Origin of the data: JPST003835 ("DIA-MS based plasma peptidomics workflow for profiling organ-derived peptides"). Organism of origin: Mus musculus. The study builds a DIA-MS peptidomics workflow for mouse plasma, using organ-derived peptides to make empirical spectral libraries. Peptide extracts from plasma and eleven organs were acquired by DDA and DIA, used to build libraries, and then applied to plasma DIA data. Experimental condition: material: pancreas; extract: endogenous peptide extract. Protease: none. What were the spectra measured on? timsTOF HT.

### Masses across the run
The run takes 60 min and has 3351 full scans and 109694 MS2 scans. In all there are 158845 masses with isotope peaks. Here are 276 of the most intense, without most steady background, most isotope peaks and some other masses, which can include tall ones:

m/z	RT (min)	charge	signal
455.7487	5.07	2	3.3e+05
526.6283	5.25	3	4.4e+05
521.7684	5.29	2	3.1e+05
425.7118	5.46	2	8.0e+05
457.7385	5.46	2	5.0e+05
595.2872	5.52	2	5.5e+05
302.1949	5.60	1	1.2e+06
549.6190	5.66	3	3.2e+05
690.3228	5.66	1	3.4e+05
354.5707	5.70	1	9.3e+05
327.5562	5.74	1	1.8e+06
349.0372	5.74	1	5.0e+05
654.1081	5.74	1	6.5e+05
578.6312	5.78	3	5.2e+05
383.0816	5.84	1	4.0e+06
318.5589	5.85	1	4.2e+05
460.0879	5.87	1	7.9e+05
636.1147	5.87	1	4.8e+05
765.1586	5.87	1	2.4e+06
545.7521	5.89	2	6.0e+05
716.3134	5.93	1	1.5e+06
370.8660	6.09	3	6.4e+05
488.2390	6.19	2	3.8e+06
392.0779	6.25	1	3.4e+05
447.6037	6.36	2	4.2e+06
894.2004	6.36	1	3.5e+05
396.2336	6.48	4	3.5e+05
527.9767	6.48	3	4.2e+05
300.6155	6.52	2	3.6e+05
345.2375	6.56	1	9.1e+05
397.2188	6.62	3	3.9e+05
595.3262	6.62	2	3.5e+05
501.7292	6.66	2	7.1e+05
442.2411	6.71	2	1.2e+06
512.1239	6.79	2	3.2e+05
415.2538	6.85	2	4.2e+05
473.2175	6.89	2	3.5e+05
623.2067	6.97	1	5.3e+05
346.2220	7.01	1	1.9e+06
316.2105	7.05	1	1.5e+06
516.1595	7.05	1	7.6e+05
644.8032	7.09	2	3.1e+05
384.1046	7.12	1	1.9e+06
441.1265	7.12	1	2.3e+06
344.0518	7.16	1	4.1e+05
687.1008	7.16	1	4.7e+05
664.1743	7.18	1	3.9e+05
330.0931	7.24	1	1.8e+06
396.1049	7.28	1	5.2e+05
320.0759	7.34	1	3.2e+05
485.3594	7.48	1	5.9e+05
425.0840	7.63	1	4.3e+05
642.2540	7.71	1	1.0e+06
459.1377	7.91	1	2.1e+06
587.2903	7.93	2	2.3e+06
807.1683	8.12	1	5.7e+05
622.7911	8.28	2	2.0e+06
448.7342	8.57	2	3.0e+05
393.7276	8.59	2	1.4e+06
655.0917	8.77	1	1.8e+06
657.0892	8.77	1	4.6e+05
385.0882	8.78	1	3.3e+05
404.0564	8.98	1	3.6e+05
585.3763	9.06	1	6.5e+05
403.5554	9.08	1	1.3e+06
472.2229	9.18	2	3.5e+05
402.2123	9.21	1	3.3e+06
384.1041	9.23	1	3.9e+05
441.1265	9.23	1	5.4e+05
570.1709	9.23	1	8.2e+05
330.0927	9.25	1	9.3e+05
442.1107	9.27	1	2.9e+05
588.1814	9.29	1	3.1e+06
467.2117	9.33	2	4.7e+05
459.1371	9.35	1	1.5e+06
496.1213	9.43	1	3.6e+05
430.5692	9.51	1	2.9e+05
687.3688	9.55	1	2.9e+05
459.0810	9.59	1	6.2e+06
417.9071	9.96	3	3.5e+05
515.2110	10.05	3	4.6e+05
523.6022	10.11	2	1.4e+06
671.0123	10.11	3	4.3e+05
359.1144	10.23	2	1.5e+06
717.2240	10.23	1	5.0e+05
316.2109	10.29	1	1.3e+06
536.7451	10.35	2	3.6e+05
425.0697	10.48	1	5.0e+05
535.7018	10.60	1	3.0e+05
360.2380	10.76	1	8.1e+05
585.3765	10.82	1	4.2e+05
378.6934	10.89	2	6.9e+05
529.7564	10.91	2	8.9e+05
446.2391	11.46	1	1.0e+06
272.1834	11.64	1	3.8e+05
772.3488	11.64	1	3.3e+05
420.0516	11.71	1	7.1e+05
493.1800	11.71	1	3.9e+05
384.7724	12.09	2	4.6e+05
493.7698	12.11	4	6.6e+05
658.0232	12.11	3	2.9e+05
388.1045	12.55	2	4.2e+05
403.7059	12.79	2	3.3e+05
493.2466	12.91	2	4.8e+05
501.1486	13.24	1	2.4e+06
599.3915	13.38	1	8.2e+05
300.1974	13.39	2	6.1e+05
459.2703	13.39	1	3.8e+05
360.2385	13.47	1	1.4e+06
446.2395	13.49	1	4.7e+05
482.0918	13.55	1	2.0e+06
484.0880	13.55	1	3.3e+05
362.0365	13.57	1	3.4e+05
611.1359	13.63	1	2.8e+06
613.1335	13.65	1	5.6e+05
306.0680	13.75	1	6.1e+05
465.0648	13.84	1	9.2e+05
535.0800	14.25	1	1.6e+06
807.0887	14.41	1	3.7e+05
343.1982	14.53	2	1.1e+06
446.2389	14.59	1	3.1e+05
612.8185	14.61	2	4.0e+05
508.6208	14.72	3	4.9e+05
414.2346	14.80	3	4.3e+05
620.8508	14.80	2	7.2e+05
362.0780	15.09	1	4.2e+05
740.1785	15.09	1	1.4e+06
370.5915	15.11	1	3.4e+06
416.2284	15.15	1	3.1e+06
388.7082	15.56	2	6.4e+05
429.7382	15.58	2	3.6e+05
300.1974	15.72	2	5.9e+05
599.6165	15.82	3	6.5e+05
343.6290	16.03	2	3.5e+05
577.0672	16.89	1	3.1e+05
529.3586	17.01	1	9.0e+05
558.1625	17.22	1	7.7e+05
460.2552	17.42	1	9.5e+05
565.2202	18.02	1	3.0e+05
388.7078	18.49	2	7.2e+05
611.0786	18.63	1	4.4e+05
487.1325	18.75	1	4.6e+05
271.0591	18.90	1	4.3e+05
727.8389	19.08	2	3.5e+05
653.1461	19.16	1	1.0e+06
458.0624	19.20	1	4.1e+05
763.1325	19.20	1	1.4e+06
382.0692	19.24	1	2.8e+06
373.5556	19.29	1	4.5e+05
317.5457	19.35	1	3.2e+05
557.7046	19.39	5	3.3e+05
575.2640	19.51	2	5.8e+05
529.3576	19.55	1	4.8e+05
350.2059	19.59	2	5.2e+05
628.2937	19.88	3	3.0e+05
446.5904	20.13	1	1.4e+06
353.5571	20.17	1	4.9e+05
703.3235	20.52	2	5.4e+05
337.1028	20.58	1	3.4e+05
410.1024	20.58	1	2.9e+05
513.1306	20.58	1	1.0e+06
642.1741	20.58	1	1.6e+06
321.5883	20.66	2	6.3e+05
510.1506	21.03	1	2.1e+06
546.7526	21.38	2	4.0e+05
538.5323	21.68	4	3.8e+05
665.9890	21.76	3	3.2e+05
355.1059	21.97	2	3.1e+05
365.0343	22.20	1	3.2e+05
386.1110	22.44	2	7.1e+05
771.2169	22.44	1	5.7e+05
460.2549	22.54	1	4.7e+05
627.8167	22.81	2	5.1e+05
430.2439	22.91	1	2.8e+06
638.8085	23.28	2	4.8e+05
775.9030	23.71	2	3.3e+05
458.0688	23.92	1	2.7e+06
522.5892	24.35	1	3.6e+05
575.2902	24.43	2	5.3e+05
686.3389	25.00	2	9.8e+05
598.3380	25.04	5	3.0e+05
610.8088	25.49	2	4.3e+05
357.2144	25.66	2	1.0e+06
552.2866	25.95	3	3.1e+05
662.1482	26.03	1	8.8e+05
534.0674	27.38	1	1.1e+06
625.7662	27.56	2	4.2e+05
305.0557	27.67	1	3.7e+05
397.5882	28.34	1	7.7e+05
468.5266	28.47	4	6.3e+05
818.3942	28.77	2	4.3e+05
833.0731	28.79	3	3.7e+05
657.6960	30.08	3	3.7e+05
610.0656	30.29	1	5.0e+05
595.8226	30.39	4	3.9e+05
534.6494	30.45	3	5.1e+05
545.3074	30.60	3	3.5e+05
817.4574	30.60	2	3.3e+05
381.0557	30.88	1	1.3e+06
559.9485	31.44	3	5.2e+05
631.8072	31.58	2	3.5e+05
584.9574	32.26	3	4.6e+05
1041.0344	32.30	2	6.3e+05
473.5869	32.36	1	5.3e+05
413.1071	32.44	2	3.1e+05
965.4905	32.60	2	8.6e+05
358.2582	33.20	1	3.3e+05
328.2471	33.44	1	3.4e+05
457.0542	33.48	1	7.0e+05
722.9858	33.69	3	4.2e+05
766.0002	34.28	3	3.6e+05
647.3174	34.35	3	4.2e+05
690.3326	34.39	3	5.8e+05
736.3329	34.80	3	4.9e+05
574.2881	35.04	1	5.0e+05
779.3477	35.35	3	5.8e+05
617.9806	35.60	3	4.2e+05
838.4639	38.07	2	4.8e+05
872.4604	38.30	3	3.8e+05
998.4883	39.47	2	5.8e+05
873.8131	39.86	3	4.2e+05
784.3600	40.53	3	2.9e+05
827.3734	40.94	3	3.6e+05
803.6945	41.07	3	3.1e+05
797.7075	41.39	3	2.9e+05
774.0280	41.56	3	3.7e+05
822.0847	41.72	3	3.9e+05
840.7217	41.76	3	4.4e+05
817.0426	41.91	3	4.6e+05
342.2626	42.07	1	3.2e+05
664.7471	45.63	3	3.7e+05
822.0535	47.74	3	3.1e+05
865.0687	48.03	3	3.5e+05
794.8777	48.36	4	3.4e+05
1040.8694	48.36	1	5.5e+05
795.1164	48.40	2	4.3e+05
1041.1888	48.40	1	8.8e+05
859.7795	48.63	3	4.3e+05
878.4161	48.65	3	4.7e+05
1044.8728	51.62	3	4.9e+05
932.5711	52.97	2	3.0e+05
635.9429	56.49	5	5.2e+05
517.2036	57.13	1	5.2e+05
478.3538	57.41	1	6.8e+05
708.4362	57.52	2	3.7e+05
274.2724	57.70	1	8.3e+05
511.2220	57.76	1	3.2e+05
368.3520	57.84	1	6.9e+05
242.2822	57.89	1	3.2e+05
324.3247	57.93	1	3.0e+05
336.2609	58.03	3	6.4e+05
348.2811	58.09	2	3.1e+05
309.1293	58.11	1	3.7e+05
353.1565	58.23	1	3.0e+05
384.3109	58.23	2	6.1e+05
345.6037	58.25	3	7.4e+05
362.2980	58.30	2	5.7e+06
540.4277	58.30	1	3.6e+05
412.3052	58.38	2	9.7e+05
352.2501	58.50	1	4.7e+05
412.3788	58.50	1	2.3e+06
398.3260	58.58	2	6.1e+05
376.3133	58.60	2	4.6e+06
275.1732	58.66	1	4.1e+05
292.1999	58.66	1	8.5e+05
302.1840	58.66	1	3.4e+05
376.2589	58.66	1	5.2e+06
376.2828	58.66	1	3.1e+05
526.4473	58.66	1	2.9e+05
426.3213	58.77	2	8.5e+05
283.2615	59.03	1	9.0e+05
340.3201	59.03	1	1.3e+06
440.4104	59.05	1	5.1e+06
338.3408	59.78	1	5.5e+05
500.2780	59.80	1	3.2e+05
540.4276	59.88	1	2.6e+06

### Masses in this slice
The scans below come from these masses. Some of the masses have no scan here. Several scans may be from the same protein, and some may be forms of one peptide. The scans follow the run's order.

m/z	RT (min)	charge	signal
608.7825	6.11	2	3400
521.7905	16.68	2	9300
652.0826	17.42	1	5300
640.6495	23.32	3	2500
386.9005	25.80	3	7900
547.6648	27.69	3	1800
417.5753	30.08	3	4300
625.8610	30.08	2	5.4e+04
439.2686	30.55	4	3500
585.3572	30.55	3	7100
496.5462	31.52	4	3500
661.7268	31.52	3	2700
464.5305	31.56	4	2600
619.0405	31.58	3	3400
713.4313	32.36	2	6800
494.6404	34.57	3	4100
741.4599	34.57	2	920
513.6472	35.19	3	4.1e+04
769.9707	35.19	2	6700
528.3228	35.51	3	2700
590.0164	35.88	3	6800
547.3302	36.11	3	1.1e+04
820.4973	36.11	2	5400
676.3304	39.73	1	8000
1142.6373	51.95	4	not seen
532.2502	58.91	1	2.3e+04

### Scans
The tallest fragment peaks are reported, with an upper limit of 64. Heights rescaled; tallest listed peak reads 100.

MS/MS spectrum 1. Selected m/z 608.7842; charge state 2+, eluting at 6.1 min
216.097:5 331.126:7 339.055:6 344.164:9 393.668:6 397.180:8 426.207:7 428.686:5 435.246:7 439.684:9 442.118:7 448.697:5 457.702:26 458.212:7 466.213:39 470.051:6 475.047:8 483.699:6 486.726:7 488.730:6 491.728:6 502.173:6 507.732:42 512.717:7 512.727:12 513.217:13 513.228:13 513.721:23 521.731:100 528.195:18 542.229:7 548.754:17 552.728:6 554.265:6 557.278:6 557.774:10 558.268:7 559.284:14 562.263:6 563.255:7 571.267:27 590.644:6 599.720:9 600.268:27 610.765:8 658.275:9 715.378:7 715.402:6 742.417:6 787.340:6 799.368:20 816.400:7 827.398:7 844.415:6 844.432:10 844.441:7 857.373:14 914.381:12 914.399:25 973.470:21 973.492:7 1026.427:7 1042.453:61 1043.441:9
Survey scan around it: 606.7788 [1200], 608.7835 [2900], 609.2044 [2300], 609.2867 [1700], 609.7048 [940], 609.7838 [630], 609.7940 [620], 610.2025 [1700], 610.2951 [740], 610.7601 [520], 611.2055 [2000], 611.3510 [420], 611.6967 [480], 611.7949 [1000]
Assigned peaks: 559.28 -> y7, 715.38 -> y8 +R, 844.43 -> y9 +E, 973.47 -> y10 +E, 502.17 -> b4, 658.28 -> b5 +R, 393.67 -> b7²⁺ +AG, 857.37 -> b8 +A, 914.40 -> b9 +G, 457.70 -> b9²⁺, 1042.45 -> b10 +Q, 521.73 -> b10²⁺, 571.27 -> b11²⁺ +V, 827.40 -> y9-NH3, 448.70 -> b9-H2O²⁺, 512.73 -> b10-H2O²⁺, 513.22 -> b10-NH3²⁺, 562.26 -> b11-H2O²⁺, 216.10 -> a2, 600.27 -> precursor-NH3²⁺, 513.23 -> b10-H2O²⁺ isotope
Matches:
- NEEERAGAGQVG | secure, 99%

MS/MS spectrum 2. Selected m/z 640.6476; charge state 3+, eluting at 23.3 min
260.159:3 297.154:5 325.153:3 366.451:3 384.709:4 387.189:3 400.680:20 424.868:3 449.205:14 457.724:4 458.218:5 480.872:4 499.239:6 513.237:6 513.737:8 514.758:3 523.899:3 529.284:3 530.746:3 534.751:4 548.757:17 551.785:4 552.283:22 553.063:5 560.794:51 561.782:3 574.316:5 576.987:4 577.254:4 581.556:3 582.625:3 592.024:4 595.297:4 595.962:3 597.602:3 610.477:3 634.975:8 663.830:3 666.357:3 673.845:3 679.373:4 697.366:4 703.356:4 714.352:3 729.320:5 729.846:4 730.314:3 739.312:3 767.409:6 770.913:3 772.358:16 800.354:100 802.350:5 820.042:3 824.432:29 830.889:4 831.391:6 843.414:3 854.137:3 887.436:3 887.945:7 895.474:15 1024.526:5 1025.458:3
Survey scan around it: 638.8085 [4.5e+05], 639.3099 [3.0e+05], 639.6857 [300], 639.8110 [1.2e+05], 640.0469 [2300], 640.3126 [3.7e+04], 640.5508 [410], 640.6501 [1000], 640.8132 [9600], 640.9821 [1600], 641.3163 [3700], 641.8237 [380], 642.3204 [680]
Assigned peaks: 260.16 -> y2 +LQ, 666.36 -> y5 +MKF, 767.41 -> y6 +T, 824.43 -> y7 +G, 895.47 -> y8 +A, 560.79 -> y10²⁺ +PQ, 729.32 -> b7, 800.35 -> b8 +A, 400.68 -> b8²⁺, 449.21 -> b9²⁺ +P, 1025.46 -> b10 +Q, 513.24 -> b10²⁺, 548.76 -> b11²⁺ +A, 577.25 -> b12²⁺ +G, 830.89 -> b16²⁺, 887.44 -> b17²⁺ +L, 551.79 -> y10-H2O²⁺, 552.28 -> y10-NH3²⁺, 843.41 -> y16-H2O²⁺, 772.36 -> a8, 634.98 -> precursor-NH3³⁺, 297.15 -> internal APQ, 831.39 -> b16²⁺ isotope
Matches:
- SERDSPGAPQAGTMKFLQ | secure, 99%

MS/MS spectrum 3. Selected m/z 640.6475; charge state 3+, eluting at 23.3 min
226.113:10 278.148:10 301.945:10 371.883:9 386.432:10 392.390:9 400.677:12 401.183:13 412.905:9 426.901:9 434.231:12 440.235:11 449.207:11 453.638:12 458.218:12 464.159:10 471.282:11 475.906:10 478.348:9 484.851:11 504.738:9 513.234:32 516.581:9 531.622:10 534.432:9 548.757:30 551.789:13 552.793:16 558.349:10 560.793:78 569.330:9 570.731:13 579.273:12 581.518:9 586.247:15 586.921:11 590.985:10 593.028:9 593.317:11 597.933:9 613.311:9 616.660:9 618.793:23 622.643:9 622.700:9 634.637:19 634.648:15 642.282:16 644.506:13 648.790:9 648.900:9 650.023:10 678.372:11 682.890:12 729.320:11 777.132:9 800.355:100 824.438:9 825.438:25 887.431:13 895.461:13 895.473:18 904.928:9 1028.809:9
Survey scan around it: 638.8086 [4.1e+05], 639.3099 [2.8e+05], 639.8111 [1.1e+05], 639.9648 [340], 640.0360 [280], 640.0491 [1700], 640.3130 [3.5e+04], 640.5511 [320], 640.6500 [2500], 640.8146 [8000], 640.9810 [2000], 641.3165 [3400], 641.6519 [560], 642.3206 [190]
The same precursor as scan 2 and at about the same time. Shared peaks include that scan's b8²⁺, b9²⁺, b10²⁺, b11²⁺, b17²⁺, y7, y8 and y10²⁺.
Assigned peaks: 824.44 -> y7, 895.47 -> y8 +A, 560.79 -> y10²⁺ +PQ, 729.32 -> b7, 800.36 -> b8 +A, 400.68 -> b8²⁺, 449.21 -> b9²⁺ +P, 513.23 -> b10²⁺ +Q, 548.76 -> b11²⁺ +A, 887.43 -> b17²⁺, 551.79 -> y10-H2O²⁺, 618.79 -> b13-H2O²⁺, 634.65 -> precursor-H2O³⁺
Matches:
- SERDSPGAPQAGTMKFLQ | probable, 90%

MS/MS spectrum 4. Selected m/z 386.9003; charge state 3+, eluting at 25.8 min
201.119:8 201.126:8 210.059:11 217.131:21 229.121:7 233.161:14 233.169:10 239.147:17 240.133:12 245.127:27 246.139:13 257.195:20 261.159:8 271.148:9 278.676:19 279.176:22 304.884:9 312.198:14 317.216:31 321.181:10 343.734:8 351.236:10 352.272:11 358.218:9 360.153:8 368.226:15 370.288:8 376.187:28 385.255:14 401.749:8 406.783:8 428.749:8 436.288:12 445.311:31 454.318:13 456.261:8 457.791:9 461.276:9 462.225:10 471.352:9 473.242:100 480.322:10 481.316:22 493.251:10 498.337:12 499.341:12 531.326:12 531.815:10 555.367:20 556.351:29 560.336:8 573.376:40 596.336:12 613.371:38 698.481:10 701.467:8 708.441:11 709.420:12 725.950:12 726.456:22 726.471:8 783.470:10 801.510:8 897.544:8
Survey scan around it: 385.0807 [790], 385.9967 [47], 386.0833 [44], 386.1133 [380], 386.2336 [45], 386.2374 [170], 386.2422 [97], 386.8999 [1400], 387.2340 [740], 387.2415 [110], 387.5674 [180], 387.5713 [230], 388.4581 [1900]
Assigned peaks: 317.22 -> y3 +KLG, 445.31 -> y4 +K, 573.38 -> y5 +Q, 343.73 -> y6²⁺ +I, 457.79 -> y8²⁺ +LD, 531.33 -> y9²⁺ +F, 245.13 -> b2 +PF, 358.22 -> b3 +L, 473.24 -> b4 +D, 556.35 -> y5-NH3, 278.68 -> y5-NH3²⁺, 783.47 -> y7-H2O, 897.54 -> y8-NH3, 376.19 -> internal FLD, 385.26 -> internal QKK
Matches:
- PFLDIQKKLG | secure, 99%

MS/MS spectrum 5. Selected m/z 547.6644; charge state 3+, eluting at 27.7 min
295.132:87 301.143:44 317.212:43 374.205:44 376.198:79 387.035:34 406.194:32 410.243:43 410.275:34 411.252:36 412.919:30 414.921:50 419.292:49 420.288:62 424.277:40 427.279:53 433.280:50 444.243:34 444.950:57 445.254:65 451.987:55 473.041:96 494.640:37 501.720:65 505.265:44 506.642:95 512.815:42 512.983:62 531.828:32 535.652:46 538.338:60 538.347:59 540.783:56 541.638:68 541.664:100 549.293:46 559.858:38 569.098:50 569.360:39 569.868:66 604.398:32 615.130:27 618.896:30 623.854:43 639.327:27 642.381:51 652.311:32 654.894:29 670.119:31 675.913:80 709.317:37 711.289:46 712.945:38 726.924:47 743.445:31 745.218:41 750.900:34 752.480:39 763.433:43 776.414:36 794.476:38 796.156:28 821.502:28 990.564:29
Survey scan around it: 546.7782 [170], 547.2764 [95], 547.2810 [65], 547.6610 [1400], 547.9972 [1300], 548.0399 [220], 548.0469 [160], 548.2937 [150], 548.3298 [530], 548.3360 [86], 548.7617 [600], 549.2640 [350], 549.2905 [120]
Assigned peaks: 406.19 -> y4, 505.27 -> y5 +V, 776.41 -> y8 +SAL, 445.25 -> y9²⁺ +L, 990.56 -> y10 +T, 410.24 -> b4, 538.35 -> b5 +K, 752.48 -> b7 +LT, 433.28 -> b8²⁺ +L, 675.91 -> b13²⁺, 317.21 -> b6-H2O²⁺, 424.28 -> b8-H2O²⁺, 559.86 -> b11-H2O²⁺, 541.66 -> precursor-H2O³⁺
Matches:
- RPGVKLTLSALVDGKS | secure, 99%

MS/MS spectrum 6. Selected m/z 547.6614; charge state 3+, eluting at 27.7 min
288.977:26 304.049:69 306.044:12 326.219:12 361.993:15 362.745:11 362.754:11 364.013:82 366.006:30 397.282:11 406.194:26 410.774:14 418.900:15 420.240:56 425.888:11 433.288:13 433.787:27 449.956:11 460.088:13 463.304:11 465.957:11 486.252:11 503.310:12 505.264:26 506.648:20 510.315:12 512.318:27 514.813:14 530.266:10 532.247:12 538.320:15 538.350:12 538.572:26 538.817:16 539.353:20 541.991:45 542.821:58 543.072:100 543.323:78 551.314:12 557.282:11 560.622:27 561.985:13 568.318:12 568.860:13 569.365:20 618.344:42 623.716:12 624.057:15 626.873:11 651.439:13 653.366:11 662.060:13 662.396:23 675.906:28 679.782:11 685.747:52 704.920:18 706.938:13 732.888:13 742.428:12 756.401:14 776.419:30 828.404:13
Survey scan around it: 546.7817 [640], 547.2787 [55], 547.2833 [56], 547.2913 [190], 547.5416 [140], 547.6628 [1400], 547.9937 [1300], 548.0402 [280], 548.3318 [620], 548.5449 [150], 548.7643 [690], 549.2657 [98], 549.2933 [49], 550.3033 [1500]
Same precursor as scan 5 and at about the same time. Shared peaks include scan 5's b5, b8²⁺, b13²⁺, y4, y5 and y8.
Assigned peaks: 406.19 -> y4, 505.26 -> y5 +V, 618.34 -> y6 +L, 776.42 -> y8 +SA, 538.35 -> b5, 651.44 -> b6 +L, 326.22 -> b6²⁺, 433.29 -> b8²⁺ +TL, 512.32 -> b10²⁺ +SA, 568.86 -> b11²⁺ +L, 675.91 -> b13²⁺ +VD, 543.32 -> y11-H2O²⁺, 503.31 -> b10-H2O²⁺, 541.99 -> precursor-NH3³⁺
Matches:
- RPGVKLTLSALVDGKS | probable, 90%

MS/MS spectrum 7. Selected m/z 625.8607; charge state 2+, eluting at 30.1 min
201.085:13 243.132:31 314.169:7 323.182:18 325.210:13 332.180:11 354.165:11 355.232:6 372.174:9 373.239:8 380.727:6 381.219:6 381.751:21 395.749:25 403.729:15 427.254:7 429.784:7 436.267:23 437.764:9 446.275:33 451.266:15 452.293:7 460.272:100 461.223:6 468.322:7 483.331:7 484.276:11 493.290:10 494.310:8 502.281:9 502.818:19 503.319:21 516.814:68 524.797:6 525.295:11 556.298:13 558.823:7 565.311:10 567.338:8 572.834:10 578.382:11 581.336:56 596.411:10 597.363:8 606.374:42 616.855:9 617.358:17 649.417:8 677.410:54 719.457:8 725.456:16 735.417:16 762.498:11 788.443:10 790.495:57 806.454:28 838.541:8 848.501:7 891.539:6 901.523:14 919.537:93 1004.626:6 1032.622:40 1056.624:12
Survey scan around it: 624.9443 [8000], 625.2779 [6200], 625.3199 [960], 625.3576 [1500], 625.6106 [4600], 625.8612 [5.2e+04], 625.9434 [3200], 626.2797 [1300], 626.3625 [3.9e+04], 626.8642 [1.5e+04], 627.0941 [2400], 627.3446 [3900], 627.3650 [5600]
Assigned peaks: 332.18 -> y3 +LEA, 461.22 -> y4 +E, 1056.62 -> y10, 323.18 -> b3 +GHK, 436.27 -> b4 +L, 493.29 -> b5 +G, 606.37 -> b6 +L, 677.41 -> b7 +A, 790.50 -> b8 +L, 395.75 -> b8²⁺, 919.54 -> b9 +E, 460.27 -> b9²⁺, 1032.62 -> b10 +L, 516.81 -> b10²⁺, 581.34 -> b11²⁺ +E, 201.09 -> y2-H2O, 314.17 -> y3-H2O, 556.30 -> y5-H2O, 901.52 -> b9-H2O, 451.27 -> b9-H2O²⁺, 578.38 -> a6, 649.42 -> a7, 762.50 -> a8, 891.54 -> a9, 1004.63 -> a10, 616.86 -> precursor-H2O²⁺, 243.13 -> internal LE, 354.17 -> internal ELE-H2O, 355.23 -> internal LGLA, 372.17 -> internal ELE, 427.25 -> internal LALE
Matches:
- GHKLGLALELEA | secure, 99%

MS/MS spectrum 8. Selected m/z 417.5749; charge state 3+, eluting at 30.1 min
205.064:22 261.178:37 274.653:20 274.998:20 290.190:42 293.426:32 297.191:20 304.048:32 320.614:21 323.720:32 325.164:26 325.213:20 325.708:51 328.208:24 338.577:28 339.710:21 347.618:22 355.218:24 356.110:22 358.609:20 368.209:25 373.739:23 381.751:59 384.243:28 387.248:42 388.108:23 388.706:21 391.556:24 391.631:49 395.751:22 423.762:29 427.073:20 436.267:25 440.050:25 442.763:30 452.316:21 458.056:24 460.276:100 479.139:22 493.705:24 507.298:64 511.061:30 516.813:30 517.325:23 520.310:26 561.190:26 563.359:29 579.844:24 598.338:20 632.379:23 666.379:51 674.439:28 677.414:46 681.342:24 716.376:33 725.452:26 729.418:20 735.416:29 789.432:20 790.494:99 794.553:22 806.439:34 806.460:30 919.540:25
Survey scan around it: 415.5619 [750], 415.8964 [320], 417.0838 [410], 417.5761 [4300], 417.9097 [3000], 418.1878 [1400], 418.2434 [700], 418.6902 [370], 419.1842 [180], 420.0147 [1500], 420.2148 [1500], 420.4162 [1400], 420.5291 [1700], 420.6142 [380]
The same neutral mass as scan 7, at another charge and at about the same time. Shared peaks include that scan's b4, b7, b8, b8²⁺, b9, b9²⁺ and b10²⁺.
Assigned peaks: 436.27 -> b4, 677.41 -> b7 +GLA, 790.49 -> b8 +L, 395.75 -> b8²⁺, 919.54 -> b9 +E, 460.28 -> b9²⁺, 516.81 -> b10²⁺ +L, 520.31 -> y10-NH3²⁺
Matches:
- GHKLGLALELEA | probable, 90%

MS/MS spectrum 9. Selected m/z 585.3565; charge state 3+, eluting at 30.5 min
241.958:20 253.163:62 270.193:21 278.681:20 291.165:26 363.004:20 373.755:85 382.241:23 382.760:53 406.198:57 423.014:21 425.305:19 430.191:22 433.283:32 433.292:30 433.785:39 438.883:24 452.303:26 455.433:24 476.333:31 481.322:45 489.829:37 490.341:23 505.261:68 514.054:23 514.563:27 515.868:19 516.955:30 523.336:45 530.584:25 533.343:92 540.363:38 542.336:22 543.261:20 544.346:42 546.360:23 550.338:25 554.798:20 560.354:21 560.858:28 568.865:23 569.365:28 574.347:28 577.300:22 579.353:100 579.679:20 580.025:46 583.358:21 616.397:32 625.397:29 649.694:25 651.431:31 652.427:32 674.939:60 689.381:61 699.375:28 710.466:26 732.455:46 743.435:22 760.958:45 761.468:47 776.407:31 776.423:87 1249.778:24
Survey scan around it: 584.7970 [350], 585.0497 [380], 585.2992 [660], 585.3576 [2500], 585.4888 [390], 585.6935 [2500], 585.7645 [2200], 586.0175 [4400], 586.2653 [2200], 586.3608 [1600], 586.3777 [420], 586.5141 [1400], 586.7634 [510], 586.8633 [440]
Compared with scan 5, the neutral mass is about 113.08 Da heavier. Shared peaks include that scan's y4, y5 and y8. Shifted by that mass, divided by the ion's charge: scan 5's b5 to 651.43 (b6 here), b8²⁺ to 489.83 (b9²⁺ here), b13²⁺ to 732.46 (b14²⁺ here).
Assigned peaks: 291.17 -> y3 +GKS, 406.20 -> y4 +D, 505.26 -> y5 +V, 689.38 -> y7 +AL, 776.41 -> y8 +S, 270.19 -> b2 +LR, 523.34 -> b5 +PGV, 651.43 -> b6 +K, 382.76 -> b7²⁺ +L, 433.28 -> b8²⁺ +T, 489.83 -> b9²⁺ +L, 533.34 -> b10²⁺ +S, 568.87 -> b11²⁺ +A, 1249.78 -> b12 +L, 625.40 -> b12²⁺, 674.94 -> b13²⁺ +V, 732.46 -> b14²⁺ +D, 760.96 -> b15²⁺ +G, 253.16 -> b2-NH3, 373.76 -> b7-H2O²⁺, 481.32 -> b9-NH3²⁺, 560.35 -> b11-NH3²⁺, 616.40 -> b12-H2O²⁺, 579.35 -> precursor-H2O³⁺, 579.68 -> precursor-NH3³⁺, 560.86 -> b11-NH3²⁺ isotope, 569.37 -> b11²⁺ isotope
Matches:
- LRPGVKLTLSALVDGKS | secure, 99%

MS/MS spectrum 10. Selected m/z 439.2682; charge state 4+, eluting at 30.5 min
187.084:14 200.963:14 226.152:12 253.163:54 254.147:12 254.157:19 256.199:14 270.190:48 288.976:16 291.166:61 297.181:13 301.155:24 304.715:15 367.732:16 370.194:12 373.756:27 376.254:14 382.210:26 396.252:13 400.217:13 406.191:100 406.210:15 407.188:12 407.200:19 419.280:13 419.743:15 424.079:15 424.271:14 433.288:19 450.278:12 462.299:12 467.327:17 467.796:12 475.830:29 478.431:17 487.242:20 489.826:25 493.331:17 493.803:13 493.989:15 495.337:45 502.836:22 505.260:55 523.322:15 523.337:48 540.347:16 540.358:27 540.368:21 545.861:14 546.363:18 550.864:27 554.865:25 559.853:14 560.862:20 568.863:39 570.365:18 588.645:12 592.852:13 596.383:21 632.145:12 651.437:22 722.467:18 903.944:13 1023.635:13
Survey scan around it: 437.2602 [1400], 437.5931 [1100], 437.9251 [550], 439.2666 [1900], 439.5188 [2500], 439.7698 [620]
The same neutral mass as scan 9, in a different charge state and at about the same time. The peaks in common include scan 9's b5, b6, b8²⁺, b9²⁺, b11²⁺, y3, y4 and y5.
Assigned peaks: 291.17 -> y3 +GKS, 406.19 -> y4 +D, 505.26 -> y5 +V, 270.19 -> b2 +LR, 424.27 -> b4 +PG, 523.34 -> b5 +V, 651.44 -> b6 +K, 433.29 -> b8²⁺ +LT, 489.83 -> b9²⁺ +L, 568.86 -> b11²⁺ +SA, 487.24 -> y5-H2O, 253.16 -> b2-NH3, 373.76 -> b7-H2O²⁺, 559.85 -> b11-H2O²⁺, 400.22 -> internal VDGK
Matches:
- LRPGVKLTLSALVDGKS | secure, 99%

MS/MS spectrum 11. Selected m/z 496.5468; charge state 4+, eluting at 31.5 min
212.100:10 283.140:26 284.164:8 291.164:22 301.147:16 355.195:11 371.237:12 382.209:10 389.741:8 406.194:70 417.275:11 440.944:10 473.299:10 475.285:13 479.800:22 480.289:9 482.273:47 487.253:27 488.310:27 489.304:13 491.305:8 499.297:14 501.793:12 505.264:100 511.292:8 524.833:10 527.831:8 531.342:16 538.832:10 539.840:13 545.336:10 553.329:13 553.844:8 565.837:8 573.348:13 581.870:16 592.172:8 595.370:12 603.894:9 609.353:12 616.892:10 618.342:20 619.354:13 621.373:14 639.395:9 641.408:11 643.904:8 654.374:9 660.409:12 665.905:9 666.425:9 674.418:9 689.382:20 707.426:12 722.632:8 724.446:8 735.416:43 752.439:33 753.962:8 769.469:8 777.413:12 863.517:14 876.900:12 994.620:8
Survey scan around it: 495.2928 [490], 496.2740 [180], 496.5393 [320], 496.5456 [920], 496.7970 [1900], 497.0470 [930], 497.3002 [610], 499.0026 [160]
Compared with scan 9, this peptide measures about 229.11 Da heavier. Shared peaks include scan 9's y3, y4, y5 and y7. Shifted by that mass: that scan's b2 to 499.30 (b4 here), b5 to 752.44 (b7 here).
Assigned peaks: 291.16 -> y3 +GKS, 406.19 -> y4 +D, 505.26 -> y5 +V, 618.34 -> y6 +L, 689.38 -> y7 +A, 665.91 -> y13²⁺, 499.30 -> b4, 752.44 -> b7 +PGV, 487.25 -> y5-H2O, 212.10 -> b2-H2O, 482.27 -> b4-NH3, 735.42 -> b7-NH3, 863.52 -> b8-NH3, 488.31 -> b9-H2O²⁺, 538.83 -> b10-H2O²⁺, 595.37 -> b11-H2O²⁺, 639.40 -> b12-NH3²⁺, 674.42 -> b13-H2O²⁺, 724.45 -> a7, 301.15 -> internal DGK, 371.24 -> internal TLR
Matches:
- QTLRPGVKLTLSALVDGKS | probable, 90%

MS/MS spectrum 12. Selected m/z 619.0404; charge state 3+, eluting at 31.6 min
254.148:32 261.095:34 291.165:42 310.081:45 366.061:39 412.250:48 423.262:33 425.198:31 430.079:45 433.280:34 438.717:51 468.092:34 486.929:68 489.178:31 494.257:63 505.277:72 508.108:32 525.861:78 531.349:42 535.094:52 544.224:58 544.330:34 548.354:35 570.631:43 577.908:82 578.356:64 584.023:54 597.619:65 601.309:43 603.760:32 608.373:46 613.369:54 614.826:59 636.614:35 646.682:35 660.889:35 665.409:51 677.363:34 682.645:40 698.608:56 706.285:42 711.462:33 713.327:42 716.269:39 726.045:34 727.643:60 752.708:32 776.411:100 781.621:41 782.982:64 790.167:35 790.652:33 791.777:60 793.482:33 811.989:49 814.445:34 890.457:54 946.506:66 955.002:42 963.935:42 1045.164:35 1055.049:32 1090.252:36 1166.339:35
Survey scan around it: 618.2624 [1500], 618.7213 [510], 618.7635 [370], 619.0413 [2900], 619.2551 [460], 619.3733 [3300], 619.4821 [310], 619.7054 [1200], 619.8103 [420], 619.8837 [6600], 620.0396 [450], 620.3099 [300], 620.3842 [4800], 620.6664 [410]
Relative to scan 9, this peptide measures about 101.05 Da heavier. Shared peaks include scan 9's y3 and y8. Moved by the same mass, divided by the ion's charge: that scan's b7²⁺ to 433.28 (b8²⁺ here), b14²⁺ to 782.98 (b15²⁺ here).
Assigned peaks: 291.17 -> y3 +GKS, 776.41 -> y8, 433.28 -> b8²⁺, 782.98 -> b15²⁺, 601.31 -> y6-NH3, 811.99 -> y16-H2O²⁺, 531.35 -> b10-H2O²⁺, 613.37 -> precursor-NH3³⁺
Matches:
- TLRPGVKLTLSALVDGKS | uncertain, 60%

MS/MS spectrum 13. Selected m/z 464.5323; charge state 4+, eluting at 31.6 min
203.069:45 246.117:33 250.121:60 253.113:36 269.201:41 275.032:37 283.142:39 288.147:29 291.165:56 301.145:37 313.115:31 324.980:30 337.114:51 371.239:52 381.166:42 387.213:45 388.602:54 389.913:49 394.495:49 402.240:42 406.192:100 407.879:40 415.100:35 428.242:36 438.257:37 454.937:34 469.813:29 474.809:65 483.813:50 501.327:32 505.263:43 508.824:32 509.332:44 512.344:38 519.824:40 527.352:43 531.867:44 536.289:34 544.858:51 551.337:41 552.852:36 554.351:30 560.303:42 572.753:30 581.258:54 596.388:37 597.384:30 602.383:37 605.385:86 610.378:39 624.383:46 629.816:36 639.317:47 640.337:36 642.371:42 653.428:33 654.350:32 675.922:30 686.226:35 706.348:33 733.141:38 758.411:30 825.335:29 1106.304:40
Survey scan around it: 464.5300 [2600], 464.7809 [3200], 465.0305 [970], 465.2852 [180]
Compared with scan 9, the neutral mass is about 101.05 Da heavier. Shared peaks include scan 9's y3, y4 and y5. Shifted by that mass, divided by the ion's charge: scan 9's b2 to 371.24 (b3 here), b5 to 624.38 (b6 here), b8²⁺ to 483.81 (b9²⁺ here), b12²⁺ to 675.92 (b13²⁺ here).
Assigned peaks: 291.17 -> y3 +GKS, 406.19 -> y4 +D, 505.26 -> y5 +V, 371.24 -> b3 +TLR, 624.38 -> b6 +PGV, 483.81 -> b9²⁺ +KLT, 675.92 -> b13²⁺, 758.41 -> y8-H2O, 474.81 -> b9-H2O²⁺, 610.38 -> b12-H2O²⁺, 596.39 -> a6
Matches:
- TLRPGVKLTLSALVDGKS | probable, 90%

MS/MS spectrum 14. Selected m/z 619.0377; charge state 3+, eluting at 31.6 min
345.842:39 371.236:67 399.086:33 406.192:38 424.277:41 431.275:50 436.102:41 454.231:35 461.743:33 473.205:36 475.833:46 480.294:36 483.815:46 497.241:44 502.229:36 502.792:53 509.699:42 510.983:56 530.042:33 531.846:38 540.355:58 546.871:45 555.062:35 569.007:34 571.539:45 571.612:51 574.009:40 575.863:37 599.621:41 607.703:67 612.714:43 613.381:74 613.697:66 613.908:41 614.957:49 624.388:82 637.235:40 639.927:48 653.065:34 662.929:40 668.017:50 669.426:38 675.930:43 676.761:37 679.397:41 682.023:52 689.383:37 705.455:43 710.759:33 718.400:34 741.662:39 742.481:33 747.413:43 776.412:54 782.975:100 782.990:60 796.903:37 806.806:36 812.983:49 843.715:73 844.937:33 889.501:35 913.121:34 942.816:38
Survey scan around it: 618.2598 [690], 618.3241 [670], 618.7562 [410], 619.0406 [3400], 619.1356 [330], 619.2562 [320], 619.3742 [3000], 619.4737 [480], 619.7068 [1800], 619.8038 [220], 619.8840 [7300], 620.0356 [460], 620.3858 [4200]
Same neutral mass as scan 13, in a different charge state and at about the same time. Recurring here: that scan's b3, b6, b9²⁺, b13²⁺ and y4.
Assigned peaks: 406.19 -> y4, 689.38 -> y7 +ALV, 776.41 -> y8 +S, 889.50 -> y9 +L, 371.24 -> b3 +TLR, 624.39 -> b6 +PGV, 483.82 -> b9²⁺ +KLT, 540.36 -> b10²⁺ +L, 675.93 -> b13²⁺ +SAL, 782.98 -> b15²⁺ +VD, 424.28 -> b8-H2O²⁺, 531.85 -> b10-NH3²⁺
Matches:
- TLRPGVKLTLSALVDGKS | probable, 90%

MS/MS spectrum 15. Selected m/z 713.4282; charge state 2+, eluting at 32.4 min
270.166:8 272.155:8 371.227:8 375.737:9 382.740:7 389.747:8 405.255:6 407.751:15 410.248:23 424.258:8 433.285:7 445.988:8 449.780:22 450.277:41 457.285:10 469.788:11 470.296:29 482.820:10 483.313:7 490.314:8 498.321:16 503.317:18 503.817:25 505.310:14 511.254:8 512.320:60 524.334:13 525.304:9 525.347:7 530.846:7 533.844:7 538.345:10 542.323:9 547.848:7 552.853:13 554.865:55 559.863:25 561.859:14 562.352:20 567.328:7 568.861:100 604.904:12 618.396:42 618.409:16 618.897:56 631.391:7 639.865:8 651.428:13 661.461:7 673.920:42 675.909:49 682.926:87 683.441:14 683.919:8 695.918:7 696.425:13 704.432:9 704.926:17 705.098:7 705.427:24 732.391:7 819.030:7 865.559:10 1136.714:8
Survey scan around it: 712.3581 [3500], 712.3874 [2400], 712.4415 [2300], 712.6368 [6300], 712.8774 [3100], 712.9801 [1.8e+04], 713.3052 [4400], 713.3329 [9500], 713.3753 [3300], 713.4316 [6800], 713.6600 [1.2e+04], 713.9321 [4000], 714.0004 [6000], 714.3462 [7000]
Against scan 6, the neutral mass is about 215.12 Da lighter. Recurring here: that scan's b5, b6, b8²⁺, b10²⁺, b11²⁺ and b13²⁺.
Assigned peaks: 410.25 -> b4, 538.35 -> b5 +K, 651.43 -> b6 +L, 865.56 -> b8 +TL, 433.29 -> b8²⁺, 512.32 -> b10²⁺ +SA, 1136.71 -> b11 +L, 568.86 -> b11²⁺, 618.40 -> b12²⁺ +V, 675.91 -> b13²⁺ +D, 503.32 -> b10-H2O²⁺, 559.86 -> b11-H2O²⁺, 371.23 -> internal SALV, 618.90 -> b12²⁺ isotope
Matches:
- RPGVKLTLSALVDG | secure, 99%

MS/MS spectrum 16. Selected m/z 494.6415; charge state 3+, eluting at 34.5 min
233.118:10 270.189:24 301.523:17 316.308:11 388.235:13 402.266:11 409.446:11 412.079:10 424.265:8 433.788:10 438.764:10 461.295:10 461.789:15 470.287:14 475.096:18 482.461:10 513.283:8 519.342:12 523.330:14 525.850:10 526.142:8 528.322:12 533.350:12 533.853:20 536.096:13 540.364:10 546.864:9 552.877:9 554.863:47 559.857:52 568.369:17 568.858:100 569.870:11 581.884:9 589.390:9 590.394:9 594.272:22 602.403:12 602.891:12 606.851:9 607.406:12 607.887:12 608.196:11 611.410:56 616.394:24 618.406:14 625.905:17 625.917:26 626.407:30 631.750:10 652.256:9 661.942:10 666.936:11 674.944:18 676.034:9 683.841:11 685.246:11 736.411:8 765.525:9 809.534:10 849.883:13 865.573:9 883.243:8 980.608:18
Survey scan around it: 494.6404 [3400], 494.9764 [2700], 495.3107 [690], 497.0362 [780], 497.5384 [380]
Against scan 10, this peptide measures about 272.14 Da lighter. The peaks in common include that scan's b2, b4, b5 and b11²⁺.
Assigned peaks: 270.19 -> b2 +LR, 424.27 -> b4 +PG, 523.33 -> b5 +V, 865.57 -> b8 +KLT, 533.35 -> b10²⁺ +LS, 568.86 -> b11²⁺ +A, 674.94 -> b13²⁺ +LV, 559.86 -> b11-H2O²⁺, 616.39 -> b12-H2O²⁺
Matches:
- LRPGVKLTLSALVD | secure, 99%

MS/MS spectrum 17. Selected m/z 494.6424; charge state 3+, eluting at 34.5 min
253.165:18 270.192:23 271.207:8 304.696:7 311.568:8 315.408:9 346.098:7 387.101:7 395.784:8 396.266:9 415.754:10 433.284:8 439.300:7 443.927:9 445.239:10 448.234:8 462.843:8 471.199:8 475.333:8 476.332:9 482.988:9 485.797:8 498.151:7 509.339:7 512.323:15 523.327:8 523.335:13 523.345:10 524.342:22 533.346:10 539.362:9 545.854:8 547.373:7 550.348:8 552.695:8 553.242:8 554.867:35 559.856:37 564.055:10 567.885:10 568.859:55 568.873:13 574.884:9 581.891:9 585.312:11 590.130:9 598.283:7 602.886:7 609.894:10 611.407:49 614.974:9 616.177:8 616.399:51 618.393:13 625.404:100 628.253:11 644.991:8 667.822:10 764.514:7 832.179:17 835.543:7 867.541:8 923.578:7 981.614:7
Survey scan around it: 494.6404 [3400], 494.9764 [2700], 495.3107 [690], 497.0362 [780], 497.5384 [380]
The same precursor as scan 16 and at about the same time. The peaks in common include that scan's b2, b5, b10²⁺ and b11²⁺.
Assigned peaks: 270.19 -> b2 +LR, 523.34 -> b5 +PGV, 764.51 -> b7 +KL, 433.28 -> b8²⁺ +T, 533.35 -> b10²⁺ +LS, 568.86 -> b11²⁺ +A, 625.40 -> b12²⁺ +L, 253.17 -> b2-NH3, 524.34 -> b10-H2O²⁺, 559.86 -> b11-H2O²⁺, 616.40 -> b12-H2O²⁺
Matches:
- LRPGVKLTLSALVD | secure, 99%

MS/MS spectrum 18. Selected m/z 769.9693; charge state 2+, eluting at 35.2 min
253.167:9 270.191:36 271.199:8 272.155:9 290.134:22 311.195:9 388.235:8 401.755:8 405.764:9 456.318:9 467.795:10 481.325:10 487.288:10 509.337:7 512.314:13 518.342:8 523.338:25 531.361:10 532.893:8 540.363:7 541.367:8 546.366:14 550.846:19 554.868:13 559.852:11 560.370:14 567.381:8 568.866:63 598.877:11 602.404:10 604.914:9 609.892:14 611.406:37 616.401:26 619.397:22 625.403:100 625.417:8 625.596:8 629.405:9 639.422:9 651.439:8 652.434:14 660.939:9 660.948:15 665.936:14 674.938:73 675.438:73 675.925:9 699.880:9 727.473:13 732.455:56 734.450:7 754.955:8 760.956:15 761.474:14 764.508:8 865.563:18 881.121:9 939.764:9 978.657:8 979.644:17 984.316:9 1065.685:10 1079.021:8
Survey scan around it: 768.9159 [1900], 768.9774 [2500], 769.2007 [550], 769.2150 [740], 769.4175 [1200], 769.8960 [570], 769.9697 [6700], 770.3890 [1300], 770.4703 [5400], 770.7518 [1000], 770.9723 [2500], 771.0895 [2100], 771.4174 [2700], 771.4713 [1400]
Against scan 17, the neutral mass is about 57.02 Da heavier. Shared peaks include that scan's b2, b5, b7, b11²⁺ and b12²⁺.
Assigned peaks: 290.13 -> y3 +VDG, 270.19 -> b2 +LR, 523.34 -> b5 +PGV, 651.44 -> b6 +K, 764.51 -> b7 +L, 865.56 -> b8 +T, 978.66 -> b9 +L, 1065.69 -> b10 +S, 568.87 -> b11²⁺ +A, 625.40 -> b12²⁺ +L, 674.94 -> b13²⁺ +V, 732.46 -> b14²⁺ +D, 253.17 -> b2-NH3, 559.85 -> b11-H2O²⁺, 616.40 -> b12-H2O²⁺, 665.94 -> b13-H2O²⁺, 760.96 -> precursor-H2O²⁺, 456.32 -> internal KLTL, 675.44 -> b13²⁺ isotope
Matches:
- LRPGVKLTLSALVDG | secure, 99%

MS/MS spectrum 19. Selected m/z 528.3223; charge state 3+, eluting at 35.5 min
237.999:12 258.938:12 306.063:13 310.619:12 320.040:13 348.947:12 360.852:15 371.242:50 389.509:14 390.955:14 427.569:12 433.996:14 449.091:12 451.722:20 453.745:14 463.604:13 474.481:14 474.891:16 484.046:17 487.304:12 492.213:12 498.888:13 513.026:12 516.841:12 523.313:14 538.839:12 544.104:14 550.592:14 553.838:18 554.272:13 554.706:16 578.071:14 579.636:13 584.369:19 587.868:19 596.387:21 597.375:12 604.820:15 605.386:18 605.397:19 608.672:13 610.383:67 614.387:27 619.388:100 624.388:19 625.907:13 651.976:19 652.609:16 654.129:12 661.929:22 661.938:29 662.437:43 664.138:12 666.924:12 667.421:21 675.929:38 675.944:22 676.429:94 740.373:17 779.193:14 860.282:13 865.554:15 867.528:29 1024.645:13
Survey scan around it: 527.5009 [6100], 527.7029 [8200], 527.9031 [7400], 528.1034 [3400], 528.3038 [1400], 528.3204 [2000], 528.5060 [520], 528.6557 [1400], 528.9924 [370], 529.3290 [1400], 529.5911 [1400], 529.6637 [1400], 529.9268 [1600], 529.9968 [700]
Relative to scan 17, the neutral mass is about 101.04 Da heavier. Moved by the same mass, divided by the ion's charge: that scan's b5 to 624.39 (b6 here), b11²⁺ to 619.39 (b12²⁺ here), b12²⁺ to 675.93 (b13²⁺ here).
Assigned peaks: 371.24 -> b3 +TLR, 624.39 -> b6 +PGV, 619.39 -> b12²⁺, 675.93 -> b13²⁺ +L, 610.38 -> b12-H2O²⁺, 666.92 -> b13-H2O²⁺, 667.42 -> b13-NH3²⁺, 596.39 -> a6
Matches:
- TLRPGVKLTLSALVD | probable, 90%

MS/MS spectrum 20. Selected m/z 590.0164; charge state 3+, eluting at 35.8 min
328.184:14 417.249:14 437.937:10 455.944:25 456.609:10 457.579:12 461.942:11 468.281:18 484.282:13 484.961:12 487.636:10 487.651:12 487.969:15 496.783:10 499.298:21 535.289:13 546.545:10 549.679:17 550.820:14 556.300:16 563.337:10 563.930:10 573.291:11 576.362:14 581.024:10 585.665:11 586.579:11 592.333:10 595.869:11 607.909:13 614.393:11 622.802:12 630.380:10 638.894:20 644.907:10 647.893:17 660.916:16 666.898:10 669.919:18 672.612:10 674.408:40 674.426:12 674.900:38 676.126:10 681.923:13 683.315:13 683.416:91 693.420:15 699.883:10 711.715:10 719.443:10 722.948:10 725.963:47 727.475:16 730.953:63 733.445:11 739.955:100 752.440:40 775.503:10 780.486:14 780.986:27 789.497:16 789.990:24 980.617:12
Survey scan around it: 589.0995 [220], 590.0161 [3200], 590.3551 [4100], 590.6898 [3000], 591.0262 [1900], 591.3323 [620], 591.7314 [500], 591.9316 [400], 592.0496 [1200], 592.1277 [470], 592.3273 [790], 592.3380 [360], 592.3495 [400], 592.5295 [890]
Compared with scan 18, this peptide measures about 229.10 Da heavier. Shifted by that mass, divided by the ion's charge: that scan's b2 to 499.30 (b4 here), b5 to 752.44 (b7 here), b11²⁺ to 683.42 (b13²⁺ here), b12²⁺ to 739.96 (b14²⁺ here), b13²⁺ to 789.50 (b15²⁺ here).
Assigned peaks: 499.30 -> b4, 752.44 -> b7 +PGV, 647.89 -> b12²⁺, 683.42 -> b13²⁺ +A, 739.96 -> b14²⁺ +L, 789.50 -> b15²⁺ +V, 595.87 -> b11-NH3²⁺, 638.89 -> b12-H2O²⁺, 674.41 -> b13-H2O²⁺, 674.90 -> b13-NH3²⁺, 730.95 -> b14-H2O²⁺, 780.49 -> b15-H2O²⁺, 780.99 -> b15-NH3²⁺, 328.18 -> internal LVD
Matches:
- QTLRPGVKLTLSALVDG | probable, 90%

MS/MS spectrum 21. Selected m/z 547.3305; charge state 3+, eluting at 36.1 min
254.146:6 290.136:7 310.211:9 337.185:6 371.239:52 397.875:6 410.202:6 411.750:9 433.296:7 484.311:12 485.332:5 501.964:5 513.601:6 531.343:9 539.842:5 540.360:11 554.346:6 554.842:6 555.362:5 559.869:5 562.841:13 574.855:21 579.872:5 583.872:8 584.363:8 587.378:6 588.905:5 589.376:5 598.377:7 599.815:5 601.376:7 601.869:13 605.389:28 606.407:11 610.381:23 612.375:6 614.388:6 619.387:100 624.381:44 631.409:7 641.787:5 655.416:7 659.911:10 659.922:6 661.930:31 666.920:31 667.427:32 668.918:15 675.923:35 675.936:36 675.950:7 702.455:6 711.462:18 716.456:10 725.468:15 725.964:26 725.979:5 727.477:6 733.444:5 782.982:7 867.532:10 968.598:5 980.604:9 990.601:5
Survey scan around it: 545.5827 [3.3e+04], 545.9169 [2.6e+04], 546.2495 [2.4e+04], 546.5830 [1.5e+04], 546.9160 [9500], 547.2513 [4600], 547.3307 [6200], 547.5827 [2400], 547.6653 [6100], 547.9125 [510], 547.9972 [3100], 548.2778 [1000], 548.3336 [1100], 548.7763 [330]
Relative to scan 19, this peptide measures about 57.02 Da heavier. The peaks in common include that scan's b3, b6, b12²⁺ and b13²⁺.
Assigned peaks: 290.14 -> y3 +VDG, 371.24 -> b3 +TLR, 624.38 -> b6 +PGV, 540.36 -> b10²⁺, 583.87 -> b11²⁺ +S, 619.39 -> b12²⁺ +A, 675.92 -> b13²⁺ +L, 725.47 -> b14²⁺ +V, 782.98 -> b15²⁺ +D, 531.34 -> b10-H2O²⁺, 574.86 -> b11-H2O²⁺, 610.38 -> b12-H2O²⁺, 666.92 -> b13-H2O²⁺, 667.43 -> b13-NH3²⁺, 716.46 -> b14-H2O²⁺, 725.96 -> b14²⁺ isotope
Matches:
- TLRPGVKLTLSALVDG | secure, 99%

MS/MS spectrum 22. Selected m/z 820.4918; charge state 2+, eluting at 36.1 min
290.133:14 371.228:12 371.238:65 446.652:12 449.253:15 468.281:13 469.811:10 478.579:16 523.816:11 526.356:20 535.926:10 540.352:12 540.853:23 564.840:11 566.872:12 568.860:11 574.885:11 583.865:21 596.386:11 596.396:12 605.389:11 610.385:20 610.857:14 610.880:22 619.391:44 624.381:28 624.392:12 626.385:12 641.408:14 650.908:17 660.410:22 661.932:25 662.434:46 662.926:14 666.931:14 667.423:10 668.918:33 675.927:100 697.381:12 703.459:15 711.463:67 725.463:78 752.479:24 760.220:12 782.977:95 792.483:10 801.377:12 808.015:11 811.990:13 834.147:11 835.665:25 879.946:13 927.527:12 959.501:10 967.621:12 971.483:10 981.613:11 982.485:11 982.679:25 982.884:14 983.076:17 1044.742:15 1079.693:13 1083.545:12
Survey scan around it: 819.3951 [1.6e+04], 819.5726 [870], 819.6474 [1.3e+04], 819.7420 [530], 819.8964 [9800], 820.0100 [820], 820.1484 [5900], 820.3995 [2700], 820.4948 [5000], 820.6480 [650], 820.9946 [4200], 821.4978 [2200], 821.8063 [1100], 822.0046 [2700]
Same neutral mass as scan 21, in a different charge state and at about the same time. Shared peaks include scan 21's b6, b10²⁺, b11²⁺, b12²⁺, b13²⁺, b14²⁺, b15²⁺ and y3.
Assigned peaks: 290.13 -> y3 +VDG, 371.24 -> b3 +TLR, 624.38 -> b6 +PGV, 752.48 -> b7 +K, 1079.69 -> b10 +LTL, 540.35 -> b10²⁺, 583.87 -> b11²⁺ +S, 619.39 -> b12²⁺ +A, 675.93 -> b13²⁺ +L, 725.46 -> b14²⁺ +V, 782.98 -> b15²⁺ +D, 610.39 -> b12-H2O²⁺, 610.88 -> b12-NH3²⁺, 666.93 -> b13-H2O²⁺, 667.42 -> b13-NH3²⁺, 596.39 -> a6, 811.99 -> precursor-NH3²⁺, 371.23 -> internal SALV
Matches:
- TLRPGVKLTLSALVDG | secure, 99%

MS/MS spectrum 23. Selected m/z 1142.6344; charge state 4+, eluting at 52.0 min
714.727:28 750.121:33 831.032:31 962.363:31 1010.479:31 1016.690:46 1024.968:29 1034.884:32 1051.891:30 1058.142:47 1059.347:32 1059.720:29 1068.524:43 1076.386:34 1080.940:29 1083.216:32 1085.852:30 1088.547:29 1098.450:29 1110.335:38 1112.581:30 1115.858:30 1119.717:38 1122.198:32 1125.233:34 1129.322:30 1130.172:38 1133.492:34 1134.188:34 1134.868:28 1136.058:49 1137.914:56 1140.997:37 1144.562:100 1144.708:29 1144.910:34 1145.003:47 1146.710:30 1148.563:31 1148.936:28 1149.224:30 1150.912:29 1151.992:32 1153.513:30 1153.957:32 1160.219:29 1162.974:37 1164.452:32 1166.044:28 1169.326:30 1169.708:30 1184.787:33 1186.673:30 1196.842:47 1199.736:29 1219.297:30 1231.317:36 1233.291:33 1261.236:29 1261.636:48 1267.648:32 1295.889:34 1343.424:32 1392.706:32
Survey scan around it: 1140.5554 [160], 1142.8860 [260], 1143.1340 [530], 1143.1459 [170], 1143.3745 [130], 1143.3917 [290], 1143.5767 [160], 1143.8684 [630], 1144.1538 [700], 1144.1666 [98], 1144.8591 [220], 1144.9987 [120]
Assigned peaks: none
Matches: none found

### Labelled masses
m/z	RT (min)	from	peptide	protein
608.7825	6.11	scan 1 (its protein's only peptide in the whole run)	NEEERAGAGQVG	Ddrgk1 (rests on one peptide)
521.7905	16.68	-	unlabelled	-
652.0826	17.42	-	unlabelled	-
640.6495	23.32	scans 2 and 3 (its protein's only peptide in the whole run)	SERDSPGAPQAGTMKFLQ	Erich5 (rests on one peptide)
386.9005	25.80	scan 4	PFLDIQKKLG	Ndufs5
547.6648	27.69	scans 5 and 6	RPGVKLTLSALVDGKS	Vdac2
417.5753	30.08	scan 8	GHKLGLALELEA	Vdac2
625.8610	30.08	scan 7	GHKLGLALELEA	Vdac2
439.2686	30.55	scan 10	LRPGVKLTLSALVDGKS	Vdac2
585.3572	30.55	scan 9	LRPGVKLTLSALVDGKS	Vdac2
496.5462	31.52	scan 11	QTLRPGVKLTLSALVDGKS	Vdac2
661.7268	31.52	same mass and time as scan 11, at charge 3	QTLRPGVKLTLSALVDGKS	Vdac2
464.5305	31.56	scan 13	TLRPGVKLTLSALVDGKS	Vdac2
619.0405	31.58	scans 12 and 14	TLRPGVKLTLSALVDGKS	Vdac2
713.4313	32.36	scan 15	RPGVKLTLSALVDG	Vdac2
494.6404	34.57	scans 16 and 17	LRPGVKLTLSALVD	Vdac2
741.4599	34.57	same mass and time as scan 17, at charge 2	LRPGVKLTLSALVD	Vdac2
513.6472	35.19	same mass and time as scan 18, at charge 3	LRPGVKLTLSALVDG	Vdac2
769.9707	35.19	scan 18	LRPGVKLTLSALVDG	Vdac2
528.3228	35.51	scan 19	TLRPGVKLTLSALVD	Vdac2
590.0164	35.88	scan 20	QTLRPGVKLTLSALVDG	Vdac2
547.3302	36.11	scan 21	TLRPGVKLTLSALVDG	Vdac2
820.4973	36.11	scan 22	TLRPGVKLTLSALVDG	Vdac2
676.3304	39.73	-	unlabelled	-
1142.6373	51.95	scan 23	unlabelled	-
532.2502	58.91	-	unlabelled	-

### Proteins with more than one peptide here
- Scans 5, 6, 7, 8, 9, 10, 11, 13, 14, 15, 16, 17, 18, 19, 20, 21 and 22: 11 peptides of Non-selective voltage-gated ion channel VDAC2 (Vdac2, Q60930). These scans cover residues 261-279 and 284-295 of its 295 residues. Scan 12 may belong here too.